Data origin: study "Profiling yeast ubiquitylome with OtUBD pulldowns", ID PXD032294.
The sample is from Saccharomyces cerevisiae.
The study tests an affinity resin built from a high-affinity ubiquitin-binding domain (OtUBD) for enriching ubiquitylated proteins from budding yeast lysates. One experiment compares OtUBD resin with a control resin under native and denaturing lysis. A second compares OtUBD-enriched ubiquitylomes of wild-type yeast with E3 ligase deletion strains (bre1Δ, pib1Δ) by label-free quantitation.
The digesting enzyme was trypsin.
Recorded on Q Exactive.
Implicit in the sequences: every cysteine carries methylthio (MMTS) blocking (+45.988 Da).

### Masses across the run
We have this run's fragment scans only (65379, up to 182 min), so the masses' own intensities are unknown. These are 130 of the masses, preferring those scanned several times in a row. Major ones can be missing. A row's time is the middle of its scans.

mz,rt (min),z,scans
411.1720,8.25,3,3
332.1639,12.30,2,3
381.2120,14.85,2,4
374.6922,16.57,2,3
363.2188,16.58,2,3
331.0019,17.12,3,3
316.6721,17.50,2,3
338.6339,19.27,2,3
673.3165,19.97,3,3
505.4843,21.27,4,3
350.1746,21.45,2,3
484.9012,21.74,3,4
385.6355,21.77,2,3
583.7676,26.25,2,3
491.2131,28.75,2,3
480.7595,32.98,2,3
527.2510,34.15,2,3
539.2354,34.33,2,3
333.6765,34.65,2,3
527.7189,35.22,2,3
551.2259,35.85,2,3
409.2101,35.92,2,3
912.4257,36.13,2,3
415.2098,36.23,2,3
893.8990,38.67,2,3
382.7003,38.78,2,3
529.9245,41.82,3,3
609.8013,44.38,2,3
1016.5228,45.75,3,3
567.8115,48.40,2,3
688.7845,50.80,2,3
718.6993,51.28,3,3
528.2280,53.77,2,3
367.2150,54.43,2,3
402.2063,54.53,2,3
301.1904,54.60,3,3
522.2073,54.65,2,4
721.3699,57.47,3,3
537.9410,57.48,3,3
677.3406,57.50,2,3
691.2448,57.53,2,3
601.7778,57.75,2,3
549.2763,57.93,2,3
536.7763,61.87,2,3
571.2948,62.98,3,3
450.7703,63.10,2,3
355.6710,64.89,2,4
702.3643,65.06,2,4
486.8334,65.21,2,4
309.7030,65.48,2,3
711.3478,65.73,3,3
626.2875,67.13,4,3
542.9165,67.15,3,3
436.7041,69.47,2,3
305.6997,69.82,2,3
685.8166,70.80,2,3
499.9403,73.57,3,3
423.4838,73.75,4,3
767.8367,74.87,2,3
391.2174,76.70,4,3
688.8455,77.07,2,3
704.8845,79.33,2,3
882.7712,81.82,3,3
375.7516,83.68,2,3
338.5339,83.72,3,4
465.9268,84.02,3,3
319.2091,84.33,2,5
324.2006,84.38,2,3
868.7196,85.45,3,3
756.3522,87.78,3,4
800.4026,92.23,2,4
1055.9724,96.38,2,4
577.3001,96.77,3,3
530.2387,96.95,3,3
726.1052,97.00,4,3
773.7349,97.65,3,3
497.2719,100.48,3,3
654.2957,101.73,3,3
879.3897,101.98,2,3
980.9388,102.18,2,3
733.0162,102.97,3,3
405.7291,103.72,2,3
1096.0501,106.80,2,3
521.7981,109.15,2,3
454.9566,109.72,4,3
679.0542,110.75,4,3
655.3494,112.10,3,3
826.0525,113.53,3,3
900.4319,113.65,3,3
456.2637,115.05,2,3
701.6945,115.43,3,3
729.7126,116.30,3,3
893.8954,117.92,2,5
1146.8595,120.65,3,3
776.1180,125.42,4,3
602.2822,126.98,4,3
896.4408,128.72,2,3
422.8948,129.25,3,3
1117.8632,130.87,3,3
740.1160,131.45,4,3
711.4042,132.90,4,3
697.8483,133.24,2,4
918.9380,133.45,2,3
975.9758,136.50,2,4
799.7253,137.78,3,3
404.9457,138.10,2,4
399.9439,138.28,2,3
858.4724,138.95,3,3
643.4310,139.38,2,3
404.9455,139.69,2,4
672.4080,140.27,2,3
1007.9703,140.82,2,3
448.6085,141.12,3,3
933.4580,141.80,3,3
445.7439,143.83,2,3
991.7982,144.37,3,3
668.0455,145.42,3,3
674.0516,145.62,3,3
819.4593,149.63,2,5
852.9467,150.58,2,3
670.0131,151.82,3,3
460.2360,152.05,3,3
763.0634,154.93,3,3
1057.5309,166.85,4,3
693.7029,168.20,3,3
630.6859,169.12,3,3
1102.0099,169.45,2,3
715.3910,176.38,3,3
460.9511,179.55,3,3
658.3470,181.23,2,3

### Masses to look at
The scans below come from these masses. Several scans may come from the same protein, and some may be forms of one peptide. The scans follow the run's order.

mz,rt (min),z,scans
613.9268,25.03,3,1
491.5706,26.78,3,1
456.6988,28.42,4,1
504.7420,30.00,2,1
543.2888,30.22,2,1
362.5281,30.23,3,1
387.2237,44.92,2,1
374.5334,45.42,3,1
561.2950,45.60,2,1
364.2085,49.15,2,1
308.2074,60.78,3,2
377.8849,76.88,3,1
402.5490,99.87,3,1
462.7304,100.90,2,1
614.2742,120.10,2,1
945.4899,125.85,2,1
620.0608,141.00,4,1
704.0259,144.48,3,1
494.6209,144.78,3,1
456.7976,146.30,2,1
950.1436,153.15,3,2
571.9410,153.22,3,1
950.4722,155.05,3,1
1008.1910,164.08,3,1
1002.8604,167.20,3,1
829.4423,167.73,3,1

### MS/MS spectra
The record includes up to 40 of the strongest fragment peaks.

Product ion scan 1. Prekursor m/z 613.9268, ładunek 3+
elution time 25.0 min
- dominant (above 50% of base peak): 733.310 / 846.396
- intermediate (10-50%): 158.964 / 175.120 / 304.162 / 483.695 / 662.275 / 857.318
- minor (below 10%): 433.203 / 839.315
Best candidate: M[Oxidation]NHEQNSHIANDEER
Assignment confidence: 99%
Fragment assignments: y1 (175.12), y2 (304.16), y3 (433.20), y5 (662.28), y6 (733.31), b7-H2O (839.32), y7 (846.40), b7 (857.32)

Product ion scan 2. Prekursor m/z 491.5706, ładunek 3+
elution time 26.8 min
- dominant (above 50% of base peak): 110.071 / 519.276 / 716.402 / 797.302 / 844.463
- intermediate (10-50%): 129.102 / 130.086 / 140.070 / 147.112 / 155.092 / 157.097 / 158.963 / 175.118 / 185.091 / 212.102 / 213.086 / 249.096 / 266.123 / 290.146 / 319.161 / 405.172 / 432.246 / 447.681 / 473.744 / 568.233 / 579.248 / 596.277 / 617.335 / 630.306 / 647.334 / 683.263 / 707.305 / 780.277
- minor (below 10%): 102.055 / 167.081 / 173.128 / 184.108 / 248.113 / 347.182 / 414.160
Best candidate: ETQHTQTQSLGDK
Assignment confidence: 90%
Fragment assignments: a1 (102.06), Imm-H (110.07), y1-H2O (129.10), y1-NH3 (130.09), y1 (147.11), b2-H2O (213.09), y3 (319.16), b7-NH3²⁺ (405.17), y4 (432.25), y5 (519.28), b5-H2O (579.25), y6-NH3 (630.31), y6 (647.33), b6-H2O (707.31)

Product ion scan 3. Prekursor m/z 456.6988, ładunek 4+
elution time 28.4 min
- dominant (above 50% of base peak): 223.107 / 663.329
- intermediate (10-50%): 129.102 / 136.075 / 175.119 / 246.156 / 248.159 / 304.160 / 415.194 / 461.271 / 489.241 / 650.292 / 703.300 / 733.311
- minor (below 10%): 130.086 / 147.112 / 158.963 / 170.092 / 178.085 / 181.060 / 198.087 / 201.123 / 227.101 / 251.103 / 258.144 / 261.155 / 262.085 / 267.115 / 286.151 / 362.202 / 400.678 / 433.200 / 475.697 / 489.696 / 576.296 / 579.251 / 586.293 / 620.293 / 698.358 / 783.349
Against scan 1, the neutral mass is about 15.99 Da lighter. The peaks in common include scan 1's y1, y2, y3 and y6.
Best candidate: MNHEQNSHIANDEER
Assignment confidence: 90%
Fragment assignments: y1 (175.12), y2-H2O (286.15), y2 (304.16), y3-H2O (415.19), y3 (433.20), b8²⁺ (489.70), y6 (733.31)

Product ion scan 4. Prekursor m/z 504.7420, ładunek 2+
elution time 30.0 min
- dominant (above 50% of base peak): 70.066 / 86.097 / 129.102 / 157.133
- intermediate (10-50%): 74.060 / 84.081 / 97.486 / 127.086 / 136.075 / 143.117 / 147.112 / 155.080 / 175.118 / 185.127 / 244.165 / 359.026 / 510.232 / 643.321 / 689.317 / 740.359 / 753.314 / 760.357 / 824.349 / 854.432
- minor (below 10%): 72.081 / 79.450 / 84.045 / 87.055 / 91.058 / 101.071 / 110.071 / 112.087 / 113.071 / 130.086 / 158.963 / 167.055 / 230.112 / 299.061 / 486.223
Best candidate: ALANETM[Oxidation]SR
Assignment confidence: 98%
Fragment assignments: Imm-T (74.06), Imm-E-H2O (84.05), Imm-L/I (86.10), Imm-N (87.06), Imm-R-NH3 (112.09), a2 (157.13), y1 (175.12), b2 (185.13), y4 (510.23), y6-CH4SO (689.32), y6 (753.31), y7-CH4SO (760.36), y7 (824.35)

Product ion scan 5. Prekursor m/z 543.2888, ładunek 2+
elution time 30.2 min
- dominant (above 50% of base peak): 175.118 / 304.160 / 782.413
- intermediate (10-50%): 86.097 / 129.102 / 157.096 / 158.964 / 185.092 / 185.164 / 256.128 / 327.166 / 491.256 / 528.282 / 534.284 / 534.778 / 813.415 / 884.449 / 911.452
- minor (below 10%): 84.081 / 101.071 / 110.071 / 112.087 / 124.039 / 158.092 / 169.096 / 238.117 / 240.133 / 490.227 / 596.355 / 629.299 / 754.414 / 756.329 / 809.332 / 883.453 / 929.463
Best candidate: SPAAIRGEER
Assignment confidence: 99%
Fragment assignments: Imm-L/I (86.10), Imm-R-NH3 (112.09), a2 (157.10), y1-NH3 (158.09), internal PA (169.10), y1 (175.12), b2 (185.09), b3-H2O (238.12), internal PAA (240.13), b3 (256.13), y2 (304.16), b4 (327.17), y4 (490.23), y9-NH3²⁺ (491.26), precursor-H2O²⁺ (534.28), precursor-NH3²⁺ (534.78), b6 (596.36), y5-NH3 (629.30), a8 (754.41), b8 (782.41), y7-NH3 (813.42), y8-NH3 (884.45), b9 (911.45)

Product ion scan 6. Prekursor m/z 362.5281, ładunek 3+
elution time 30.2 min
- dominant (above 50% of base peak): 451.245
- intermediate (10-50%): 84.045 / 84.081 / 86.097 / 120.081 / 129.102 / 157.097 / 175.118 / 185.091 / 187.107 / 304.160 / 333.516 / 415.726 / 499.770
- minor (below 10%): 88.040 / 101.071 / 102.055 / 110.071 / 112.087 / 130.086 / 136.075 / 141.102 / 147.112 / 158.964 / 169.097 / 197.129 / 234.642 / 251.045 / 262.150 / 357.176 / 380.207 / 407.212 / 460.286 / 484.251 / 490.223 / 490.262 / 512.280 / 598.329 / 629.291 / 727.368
The same neutral mass as scan 5, at another charge and at about the same time. The peaks in common include that scan's b2, y1, y2 and y4.
Best candidate: SPAAIRGEER
Assignment confidence: 99%
Fragment assignments: Imm-E-H2O (84.05), Imm-L/I (86.10), Imm-E (102.06), Imm-R-NH3 (112.09), internal PA-CO (141.10), a2 (157.10), internal PA (169.10), y1 (175.12), b2 (185.09), y2 (304.16), y9³⁺ (333.52), y6²⁺ (380.21), y7-NH3²⁺ (407.21), y7²⁺ (415.73), y8²⁺ (451.25), y4 (490.22), y9²⁺ (499.77)

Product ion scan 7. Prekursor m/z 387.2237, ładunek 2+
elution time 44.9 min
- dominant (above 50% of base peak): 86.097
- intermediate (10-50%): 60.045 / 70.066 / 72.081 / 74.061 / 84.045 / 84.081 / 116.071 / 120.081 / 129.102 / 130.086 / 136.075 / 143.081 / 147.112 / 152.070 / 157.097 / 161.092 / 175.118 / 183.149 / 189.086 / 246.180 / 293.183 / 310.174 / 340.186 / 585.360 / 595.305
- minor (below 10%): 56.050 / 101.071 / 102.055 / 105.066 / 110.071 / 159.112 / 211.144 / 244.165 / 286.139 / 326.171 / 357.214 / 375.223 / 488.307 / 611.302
Best candidate: TSPIEVK
Assignment confidence: 99%
Fragment assignments: Imm-S (60.05), Imm-P (70.07), Imm-V (72.08), a1 (74.06), Imm-E-H2O (84.05), Imm-K-NH3 (84.08), Imm-L/I (86.10), Imm-E (102.06), y1-H2O (129.10), y1-NH3 (130.09), y1 (147.11), a2 (161.09), internal PI-CO (183.15), b2 (189.09), internal PI (211.14), y2 (246.18), b3 (286.14), y5²⁺ (293.18), internal PIE (340.19), y3-H2O (357.21), y3 (375.22), y4 (488.31), y5 (585.36)

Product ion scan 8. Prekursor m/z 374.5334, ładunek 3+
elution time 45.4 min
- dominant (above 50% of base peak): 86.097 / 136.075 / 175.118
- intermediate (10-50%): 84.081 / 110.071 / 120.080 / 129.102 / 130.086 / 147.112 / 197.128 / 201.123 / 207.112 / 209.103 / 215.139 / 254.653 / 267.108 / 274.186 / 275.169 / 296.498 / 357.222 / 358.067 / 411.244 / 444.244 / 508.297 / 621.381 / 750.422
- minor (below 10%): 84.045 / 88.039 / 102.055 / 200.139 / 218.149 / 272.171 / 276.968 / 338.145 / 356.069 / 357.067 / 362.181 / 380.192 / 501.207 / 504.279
Best candidate: YAHEIPHVR
Assignment confidence: 99%
Fragment assignments: Imm-E-H2O (84.05), Imm-L/I (86.10), Imm-E (102.06), Imm-H (110.07), Imm-Y (136.08), y1 (175.12), a2 (207.11), internal AH (209.10), y4²⁺ (254.65), internal HE (267.11), y2 (274.19), y7³⁺ (296.50), internal AHE (338.15), internal HEI-H2O (362.18), internal HEI (380.19), y3 (411.24), y7²⁺ (444.24), b4 (501.21), y4 (508.30), y5 (621.38), y6 (750.42)

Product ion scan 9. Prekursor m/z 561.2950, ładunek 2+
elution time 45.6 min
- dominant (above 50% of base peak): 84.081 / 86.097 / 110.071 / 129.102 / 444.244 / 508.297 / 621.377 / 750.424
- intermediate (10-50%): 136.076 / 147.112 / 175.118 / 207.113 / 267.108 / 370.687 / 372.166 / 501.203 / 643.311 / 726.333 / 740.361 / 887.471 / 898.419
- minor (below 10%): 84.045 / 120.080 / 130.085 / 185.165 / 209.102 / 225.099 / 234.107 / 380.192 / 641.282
The same neutral mass as scan 8, in a different charge state and at about the same time. The peaks in common include scan 8's b4, y1, y4, y5, y6 and y7²⁺.
Best candidate: YAHEIPHVR
Assignment confidence: 99%
Fragment assignments: Imm-E-H2O (84.05), Imm-L/I (86.10), Imm-H (110.07), Imm-Y (136.08), y1 (175.12), a2 (207.11), internal AH (209.10), internal HE (267.11), b3 (372.17), internal HEI (380.19), y7²⁺ (444.24), b4 (501.20), y4 (508.30), y5 (621.38), y6 (750.42), y7 (887.47)

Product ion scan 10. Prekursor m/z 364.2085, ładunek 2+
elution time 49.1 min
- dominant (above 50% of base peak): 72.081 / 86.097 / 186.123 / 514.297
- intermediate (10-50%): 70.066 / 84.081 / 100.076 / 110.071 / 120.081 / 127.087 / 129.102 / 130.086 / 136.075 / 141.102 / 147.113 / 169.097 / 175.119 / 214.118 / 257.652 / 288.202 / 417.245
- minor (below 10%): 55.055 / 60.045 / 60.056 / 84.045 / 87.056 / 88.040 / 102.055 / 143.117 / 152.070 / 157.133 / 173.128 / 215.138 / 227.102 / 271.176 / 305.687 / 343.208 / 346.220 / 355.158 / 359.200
Best candidate: SAIPSPR
Assignment confidence: 65%
Also possible: other [35%]
Fragment assignments: a1 (60.05), Imm-P (70.07), Imm-L/I (86.10), y1 (175.12), y3 (359.20)

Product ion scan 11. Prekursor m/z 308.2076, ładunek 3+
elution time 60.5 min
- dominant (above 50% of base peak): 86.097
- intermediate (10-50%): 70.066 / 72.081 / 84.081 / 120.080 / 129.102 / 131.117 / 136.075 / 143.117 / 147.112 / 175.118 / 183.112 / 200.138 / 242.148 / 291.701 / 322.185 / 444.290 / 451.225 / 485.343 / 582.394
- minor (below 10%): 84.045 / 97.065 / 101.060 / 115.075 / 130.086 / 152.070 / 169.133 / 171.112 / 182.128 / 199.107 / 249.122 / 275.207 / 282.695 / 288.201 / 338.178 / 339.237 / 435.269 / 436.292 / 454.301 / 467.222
Best candidate: LQVPPLKK
Assignment confidence: 98%
Fragment assignments: Imm-P (70.07), Imm-V (72.08), Imm-Q-NH3 (84.05), Imm-K-NH3 (84.08), Imm-L/I (86.10), y1-H2O (129.10), y1-NH3 (130.09), y1 (147.11), b2 (242.15), y2 (275.21), y5²⁺ (291.70), internal PLK (339.24), internal PPLK (436.29), y4 (485.34), y5 (582.39)

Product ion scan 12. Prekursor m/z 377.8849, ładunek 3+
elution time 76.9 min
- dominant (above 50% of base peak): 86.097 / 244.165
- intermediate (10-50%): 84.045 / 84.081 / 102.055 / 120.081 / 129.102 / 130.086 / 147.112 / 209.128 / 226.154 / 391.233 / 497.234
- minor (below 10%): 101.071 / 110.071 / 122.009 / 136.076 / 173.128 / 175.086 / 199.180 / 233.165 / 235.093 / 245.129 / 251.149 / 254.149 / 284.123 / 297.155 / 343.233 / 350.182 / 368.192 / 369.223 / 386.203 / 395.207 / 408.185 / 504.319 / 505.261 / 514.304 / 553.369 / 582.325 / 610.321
Best candidate: EGKAEILFPK
Assignment confidence: 99%
Fragment assignments: Imm-E-H2O (84.05), Imm-K-NH3 (84.08), Imm-L/I (86.10), a1 (102.06), Imm-F (120.08), y1-H2O (129.10), y1-NH3 (130.09), y1 (147.11), y2-H2O (226.15), y2 (244.17), internal FP (245.13), b3-H2O (297.16), b4-H2O (368.19), b4 (386.20), y3 (391.23), b5-H2O (497.23), y4 (504.32), b6-H2O (610.32)

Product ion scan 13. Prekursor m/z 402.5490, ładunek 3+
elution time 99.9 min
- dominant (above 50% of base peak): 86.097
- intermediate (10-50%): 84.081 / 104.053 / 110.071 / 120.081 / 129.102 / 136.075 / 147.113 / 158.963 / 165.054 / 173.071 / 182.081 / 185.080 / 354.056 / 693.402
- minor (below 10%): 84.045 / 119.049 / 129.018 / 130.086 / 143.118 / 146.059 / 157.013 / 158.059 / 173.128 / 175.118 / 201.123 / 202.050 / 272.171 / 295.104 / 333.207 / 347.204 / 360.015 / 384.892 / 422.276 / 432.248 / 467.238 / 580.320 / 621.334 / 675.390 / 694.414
Best candidate: no confident match

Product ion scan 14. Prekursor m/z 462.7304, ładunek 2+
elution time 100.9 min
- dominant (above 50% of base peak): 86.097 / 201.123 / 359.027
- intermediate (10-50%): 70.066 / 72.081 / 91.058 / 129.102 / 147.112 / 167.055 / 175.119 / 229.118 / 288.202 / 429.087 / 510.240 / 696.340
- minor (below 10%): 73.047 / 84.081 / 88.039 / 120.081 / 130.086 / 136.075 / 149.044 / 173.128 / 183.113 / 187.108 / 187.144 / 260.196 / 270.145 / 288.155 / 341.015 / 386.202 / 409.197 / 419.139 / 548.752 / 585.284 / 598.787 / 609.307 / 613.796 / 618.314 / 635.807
Best candidate: DLSVTCIK
Assignment confidence: 99%
Fragment assignments: Imm-V (72.08), Imm-K-NH3 (84.08), Imm-L/I (86.10), a1 (88.04), y1-H2O (129.10), y1-NH3 (130.09), y1 (147.11), internal SV (187.11), a2 (201.12), b2 (229.12), y2 (260.20), a3 (288.16), y3 (409.20), y4 (510.24), y5 (609.31), y6 (696.34)

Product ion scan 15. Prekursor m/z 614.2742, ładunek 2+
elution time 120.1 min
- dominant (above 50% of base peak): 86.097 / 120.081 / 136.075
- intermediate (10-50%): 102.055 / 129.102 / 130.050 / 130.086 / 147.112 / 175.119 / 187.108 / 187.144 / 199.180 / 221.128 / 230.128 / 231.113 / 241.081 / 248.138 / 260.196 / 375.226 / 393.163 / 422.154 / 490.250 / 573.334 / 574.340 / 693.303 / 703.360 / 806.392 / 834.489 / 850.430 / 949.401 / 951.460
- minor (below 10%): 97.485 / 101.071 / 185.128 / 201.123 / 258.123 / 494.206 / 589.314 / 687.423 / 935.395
Best candidate: [Acetyl]-SEYLAQTPCK
Assignment confidence: 99%
Fragment assignments: Imm-L/I (86.10), Imm-Q (101.07), a1 (102.06), y1-H2O (129.10), b1 (130.05), y1-NH3 (130.09), Imm-Y (136.08), y1 (147.11), internal LA (185.13), b2-H2O (241.08), y3 (393.16), b3 (422.15), y4 (494.21), y6 (693.30), y7 (806.39)
Probable co-eluting peptide: QFTFNVDDIK (2+), giving y2 (260.20), y4 (490.25), y5 (589.31), y6 (703.36), y7 (850.43)

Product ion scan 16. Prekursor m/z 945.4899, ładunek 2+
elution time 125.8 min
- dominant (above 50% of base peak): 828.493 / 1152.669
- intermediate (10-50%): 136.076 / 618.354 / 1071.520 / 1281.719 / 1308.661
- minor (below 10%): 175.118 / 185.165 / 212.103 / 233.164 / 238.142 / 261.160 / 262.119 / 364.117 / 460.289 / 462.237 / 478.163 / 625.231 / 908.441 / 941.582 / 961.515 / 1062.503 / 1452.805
Best candidate: IFNSM[Oxidation]EPNLPIGTTLAR
Assignment confidence: 99%
Fragment assignments: y1 (175.12), internal PN (212.10), a2 (233.16), b2 (261.16), internal FN (262.12), internal SM[Oxidation]E (364.12), y4 (460.29), b4 (462.24), internal NSM[Oxidation]E (478.16), y6 (618.35), y8 (828.49), y9 (941.58), b9 (1062.50), y11 (1152.67), y12 (1281.72)

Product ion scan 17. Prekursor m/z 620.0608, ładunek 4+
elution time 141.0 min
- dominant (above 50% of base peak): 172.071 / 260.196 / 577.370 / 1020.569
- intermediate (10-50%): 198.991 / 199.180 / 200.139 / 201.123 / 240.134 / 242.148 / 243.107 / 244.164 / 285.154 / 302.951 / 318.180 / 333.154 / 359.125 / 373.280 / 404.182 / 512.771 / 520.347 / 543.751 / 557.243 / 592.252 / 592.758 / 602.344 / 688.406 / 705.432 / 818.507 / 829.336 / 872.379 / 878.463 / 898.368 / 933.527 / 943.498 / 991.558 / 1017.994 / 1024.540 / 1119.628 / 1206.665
Best candidate: SAGNLCGIKEDHSVSDLQGFIIK
Assignment confidence: 99%
Fragment assignments: internal GN (172.07), internal LQ (242.15), internal AGN (243.11), y2 (260.20), internal GNL (285.15), internal GFI (318.18), internal QGF (333.15), y3 (373.28), y4 (520.35), y5 (577.37), y6-NH3 (688.41), y6 (705.43), y7 (818.51), y8 (933.53), y17²⁺ (943.50), y18²⁺ (1017.99), y9 (1020.57), y10 (1119.63), y11 (1206.67)

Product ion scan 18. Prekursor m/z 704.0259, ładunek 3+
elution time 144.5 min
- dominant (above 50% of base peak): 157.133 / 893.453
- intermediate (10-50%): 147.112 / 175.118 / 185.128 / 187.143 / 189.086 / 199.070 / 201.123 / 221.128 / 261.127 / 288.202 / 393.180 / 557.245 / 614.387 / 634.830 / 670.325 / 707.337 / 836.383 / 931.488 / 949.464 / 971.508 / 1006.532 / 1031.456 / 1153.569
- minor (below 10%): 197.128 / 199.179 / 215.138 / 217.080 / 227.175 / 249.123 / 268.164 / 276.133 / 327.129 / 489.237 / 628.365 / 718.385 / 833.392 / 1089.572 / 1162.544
Best candidate: DTQSAIDLLM[Oxidation]IPNLHEQR
Assignment confidence: 90%
Fragment assignments: y1 (175.12), a2 (189.09), b2-H2O (199.07), b2 (217.08), y4-H2O²⁺ (276.13), b3-H2O (327.13), internal DLLM[Oxidation] (489.24), y7 (893.45), y8 (1006.53), y9-CH4SO (1089.57), y9 (1153.57)

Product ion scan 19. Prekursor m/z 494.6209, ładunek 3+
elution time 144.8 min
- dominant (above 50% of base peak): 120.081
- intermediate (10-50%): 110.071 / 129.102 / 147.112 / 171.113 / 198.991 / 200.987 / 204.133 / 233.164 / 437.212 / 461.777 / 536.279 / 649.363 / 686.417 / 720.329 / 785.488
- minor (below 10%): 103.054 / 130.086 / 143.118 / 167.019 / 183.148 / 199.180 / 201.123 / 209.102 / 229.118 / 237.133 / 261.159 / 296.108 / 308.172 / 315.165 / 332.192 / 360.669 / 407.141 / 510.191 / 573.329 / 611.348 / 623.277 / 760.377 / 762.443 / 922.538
Best candidate: FIDLAHVLLQQGK
Assignment confidence: 99%
Fragment assignments: Imm-H (110.07), Imm-F (120.08), y1-H2O (129.10), y1-NH3 (130.09), y1 (147.11), internal ID-CO (201.12), y2 (204.13), internal AH (209.10), internal ID (229.12), a2 (233.16), internal HV (237.13), b2 (261.16), internal AHV (308.17), y3-NH3 (315.17), y3 (332.19), internal DLAH (437.21), y8²⁺ (461.78), y5 (573.33), y11²⁺ (611.35), y6 (686.42), y7 (785.49), y8 (922.54)

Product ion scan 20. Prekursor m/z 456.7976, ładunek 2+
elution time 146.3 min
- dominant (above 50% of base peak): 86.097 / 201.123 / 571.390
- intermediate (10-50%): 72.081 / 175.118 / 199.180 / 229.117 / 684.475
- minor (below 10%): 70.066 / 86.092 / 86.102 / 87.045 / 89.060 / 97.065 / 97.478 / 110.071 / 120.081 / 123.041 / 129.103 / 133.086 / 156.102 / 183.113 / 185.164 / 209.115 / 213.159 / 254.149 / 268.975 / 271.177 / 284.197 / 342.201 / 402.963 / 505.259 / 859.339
Best candidate: DILIGLLR
Assignment confidence: 85%
Also possible: other [15%]
Fragment assignments: Imm-L/I (86.10), y1 (175.12), a2 (201.12), b2 (229.12), y2-NH3 (271.18), internal LIG (284.20), b3 (342.20), y5 (571.39), y6 (684.48)

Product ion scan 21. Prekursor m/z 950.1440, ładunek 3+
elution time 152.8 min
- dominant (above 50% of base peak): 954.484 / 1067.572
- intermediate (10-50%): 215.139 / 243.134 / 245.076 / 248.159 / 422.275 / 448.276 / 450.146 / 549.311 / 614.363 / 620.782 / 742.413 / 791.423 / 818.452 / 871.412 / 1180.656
Best candidate: LHNALSGFNGNDIDEAILYSQQSLTK
Assignment confidence: 90%
Fragment assignments: internal LT (215.14), internal DE (245.08), y2 (248.16), y4 (448.28), b5 (549.31), b12²⁺ (620.78), y7 (791.42), b9 (954.48), y9 (1067.57), y10 (1180.66)

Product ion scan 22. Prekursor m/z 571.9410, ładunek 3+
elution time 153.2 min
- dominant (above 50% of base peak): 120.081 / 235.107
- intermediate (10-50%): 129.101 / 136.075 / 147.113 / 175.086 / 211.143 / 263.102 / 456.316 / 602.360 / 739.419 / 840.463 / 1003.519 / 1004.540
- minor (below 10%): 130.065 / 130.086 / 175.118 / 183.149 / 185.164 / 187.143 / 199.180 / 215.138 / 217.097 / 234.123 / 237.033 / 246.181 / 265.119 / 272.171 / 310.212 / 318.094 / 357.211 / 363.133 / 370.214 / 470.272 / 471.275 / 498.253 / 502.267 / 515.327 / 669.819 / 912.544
Best candidate: DFICSVYTHSLNLR
Assignment confidence: 99%
Fragment assignments: Imm-F (120.08), Imm-Y (136.08), y1 (175.12), a2 (235.11), internal CS (237.03), b2 (263.10), internal YT (265.12), y6²⁺ (370.21), y8²⁺ (502.27), y4 (515.33), y5 (602.36), y11²⁺ (669.82), y6 (739.42), y7 (840.46), y8 (1003.52)

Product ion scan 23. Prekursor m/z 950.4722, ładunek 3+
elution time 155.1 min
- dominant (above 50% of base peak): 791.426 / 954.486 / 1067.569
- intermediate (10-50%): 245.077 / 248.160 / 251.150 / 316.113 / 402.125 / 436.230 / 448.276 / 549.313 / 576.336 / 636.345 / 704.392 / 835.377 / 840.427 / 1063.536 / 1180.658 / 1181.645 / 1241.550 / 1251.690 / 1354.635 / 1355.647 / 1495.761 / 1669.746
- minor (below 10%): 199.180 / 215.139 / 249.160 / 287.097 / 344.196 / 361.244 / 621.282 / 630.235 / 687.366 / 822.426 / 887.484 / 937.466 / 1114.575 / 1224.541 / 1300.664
Compared with scan 21, the neutral mass is about 0.98 Da heavier. Recurring here: scan 21's b5, y2, y4, y7, y9 and y10. Moved by the same mass, divided by the ion's charge: that scan's b12²⁺ to 621.28.
Best candidate: LHNALSGFN[Deamidated]GNDIDEAILYSQQSLTK
Assignment confidence: 75%
Also possible: LHNALSGFNGN[Deamidated]DIDEAILYSQQSLTK [20%]
Same sequence; the site is what is uncertain.
Fragment assignments (top candidate): internal LT (215.14), internal DE (245.08), y2 (248.16), b2 (251.15), internal N[Deamidated]GN (287.10), internal DEA (316.11), y3 (361.24), internal N[Deamidated]GND (402.13), b4 (436.23), y4 (448.28), b5 (549.31), y5 (576.34), b12²⁺ (621.28), b6 (636.35), y6-NH3 (687.37), y6 (704.39), y7 (791.43), b8-H2O (822.43), b16²⁺ (835.38), b8 (840.43), y8 (954.49), y9 (1067.57), y10 (1180.66), b12 (1241.55), y11 (1251.69), b13 (1354.64), b13 iso1 (1355.65), y13 (1495.76), b16 (1669.75)

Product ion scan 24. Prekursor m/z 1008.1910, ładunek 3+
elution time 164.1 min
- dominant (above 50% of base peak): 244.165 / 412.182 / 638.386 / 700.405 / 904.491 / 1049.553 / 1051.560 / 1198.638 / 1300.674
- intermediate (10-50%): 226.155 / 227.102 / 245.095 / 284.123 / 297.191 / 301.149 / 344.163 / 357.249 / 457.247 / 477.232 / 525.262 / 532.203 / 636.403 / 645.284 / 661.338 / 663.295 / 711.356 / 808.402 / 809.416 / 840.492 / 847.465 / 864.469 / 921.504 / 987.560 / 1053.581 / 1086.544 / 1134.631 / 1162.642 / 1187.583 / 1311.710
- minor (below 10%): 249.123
Best candidate: ITFDGEPAKLDLPEGQLFFGFPM[Oxidation]VLPK
Assignment confidence: 90%
Fragment assignments: y2-H2O (226.16), internal EP (227.10), y2 (244.17), internal PM[Oxidation] (245.10), internal TF (249.12), internal GEP (284.12), internal PAK (297.19), internal PM[Oxidation]V (344.16), y3 (357.25), internal PEGQ (412.18), internal PM[Oxidation]VL (457.25), b4 (477.23), internal PEGQL (525.26), y6-CH4SO (636.40), internal PAKLDL (638.39), b6-H2O (645.28), b6 (663.30), y6 (700.41), y8-CH4SO (840.49), y7 (847.47), y8 (904.49), y9-CH4SO (987.56), y9 (1051.56), y10-CH4SO (1134.63), b11 (1187.58), y10 (1198.64), b12 (1300.67), y11 (1311.71)

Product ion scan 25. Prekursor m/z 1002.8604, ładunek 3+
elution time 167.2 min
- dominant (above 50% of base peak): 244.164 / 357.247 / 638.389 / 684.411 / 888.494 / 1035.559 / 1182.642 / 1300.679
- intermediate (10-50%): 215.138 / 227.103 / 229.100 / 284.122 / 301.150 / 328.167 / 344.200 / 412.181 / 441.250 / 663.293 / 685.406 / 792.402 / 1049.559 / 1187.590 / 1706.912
Against scan 24, this peptide measures about 15.99 Da lighter. Shared peaks include scan 24's b6, b11, b12, y2 and y3. Shifted by that mass: scan 24's y6 to 684.41, y8 to 888.49, y9 to 1035.56, y10 to 1182.64.
Best candidate: ITFDGEPAKLDLPEGQLFFGFPMVLPK
Assignment confidence: 90%
Fragment assignments: b2 (215.14), internal EP (227.10), internal PM (229.10), y2 (244.16), internal GEP (284.12), internal PMV (328.17), b3-H2O (344.20), y3 (357.25), internal PEGQ (412.18), internal PMVL (441.25), b6 (663.29), y6 (684.41), b15²⁺ (792.40), y8 (888.49), y9 (1035.56), y10 (1182.64), b11 (1187.59), b12 (1300.68), y15 (1706.91)

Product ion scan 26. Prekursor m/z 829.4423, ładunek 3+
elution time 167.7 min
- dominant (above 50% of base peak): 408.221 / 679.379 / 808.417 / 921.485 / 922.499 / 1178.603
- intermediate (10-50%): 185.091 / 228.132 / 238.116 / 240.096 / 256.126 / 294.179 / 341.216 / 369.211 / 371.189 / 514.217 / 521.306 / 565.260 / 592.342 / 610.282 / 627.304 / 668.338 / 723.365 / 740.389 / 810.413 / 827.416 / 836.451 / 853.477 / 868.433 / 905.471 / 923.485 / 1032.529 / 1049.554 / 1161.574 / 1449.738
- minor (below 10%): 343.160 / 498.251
Best candidate: INGDNILLSPSAIEQLESALNFK
Assignment confidence: 99%
Fragment assignments: internal SP (185.09), b2 (228.13), internal PSA-H2O (238.12), internal PSA (256.13), y2 (294.18), internal NIL (341.22), internal DNI (343.16), internal PSAI (369.21), internal IEQ (371.19), y3 (408.22), internal PSAIE (498.25), b5 (514.22), y4 (521.31), y5 (592.34), b6-NH3 (610.28), b6 (627.30), y6 (679.38), b7-NH3 (723.37), b7 (740.39), y7 (808.42), b8-NH3 (836.45), b8 (853.48), y8 (921.49), b9-H2O (922.50), b9-NH3 (923.49), y9-NH3 (1032.53), y9 (1049.55), y10-NH3 (1161.57), y10 (1178.60), y13 (1449.74)

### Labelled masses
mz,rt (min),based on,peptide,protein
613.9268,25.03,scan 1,M[Oxidation]NHEQNSHIANDEER,USA1
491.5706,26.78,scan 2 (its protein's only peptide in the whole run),ETQHTQTQSLGDK,MET30 (rests on one peptide)
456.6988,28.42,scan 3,MNHEQNSHIANDEER,USA1
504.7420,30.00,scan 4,ALANETM[Oxidation]SR,VPS16
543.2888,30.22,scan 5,SPAAIRGEER,USA1
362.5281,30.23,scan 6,SPAAIRGEER,USA1
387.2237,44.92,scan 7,TSPIEVK,TRM1
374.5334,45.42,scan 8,YAHEIPHVR,TRM1
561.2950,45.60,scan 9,YAHEIPHVR,TRM1
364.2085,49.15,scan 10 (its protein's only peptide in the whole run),SAIPSPR (uncertain),"SMY1, if the peptide is right (rests on one peptide)"
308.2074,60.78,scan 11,LQVPPLKK,TRM1
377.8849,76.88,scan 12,EGKAEILFPK,TRM1
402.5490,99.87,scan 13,unknown,-
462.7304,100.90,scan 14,DLSVTCIK,TRM1
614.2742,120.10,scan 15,[Acetyl]-SEYLAQTPCK,USA1
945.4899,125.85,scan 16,IFNSM[Oxidation]EPNLPIGTTLAR,USA1
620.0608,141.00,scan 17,SAGNLCGIKEDHSVSDLQGFIIK,USA1
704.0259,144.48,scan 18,DTQSAIDLLM[Oxidation]IPNLHEQR,USA1
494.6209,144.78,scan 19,FIDLAHVLLQQGK,VPS16
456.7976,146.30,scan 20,DILIGLLR,ELP3
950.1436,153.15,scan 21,LHNALSGFNGNDIDEAILYSQQSLTK,ELP3
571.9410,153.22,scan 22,DFICSVYTHSLNLR,USA1
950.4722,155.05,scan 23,LHNALSGFN[Deamidated]GNDIDEAILYSQQSLTK (site uncertain),ELP3
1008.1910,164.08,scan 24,ITFDGEPAKLDLPEGQLFFGFPM[Oxidation]VLPK,UFD1
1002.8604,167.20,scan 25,ITFDGEPAKLDLPEGQLFFGFPMVLPK,UFD1
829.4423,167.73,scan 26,INGDNILLSPSAIEQLESALNFK,USA1

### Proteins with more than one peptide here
- Scans 1, 3, 5, 6, 15, 16, 17, 18, 22 and 26: 8 peptides of U1 SNP1-associating protein 1 (USA1, Q03714). These scans cover residues 2-11, 149-165, 180-202, 246-260, 289-302, 387-396, 461-483 and 628-645 of its 838 residues.
- Scans 4 and 19: 2 peptides of Vacuolar protein sorting-associated protein 16 (VPS16, Q03308). These scans cover residues 586-598 and 789-797 of its 798 residues.
- Scans 7, 8, 9, 11, 12 and 14: 5 peptides of tRNA (guanine(26)-N(2))-dimethyltransferase, mitochondrial (TRM1, P15565). These scans cover residues 47-56, 71-78, 150-158, 312-318 and 447-454 of its 570 residues.
- Scans 20, 21 and 23: 2 peptides of Elongator complex protein 3 (ELP3, Q02908). These scans cover residues 198-223 and 454-461 of its 557 residues.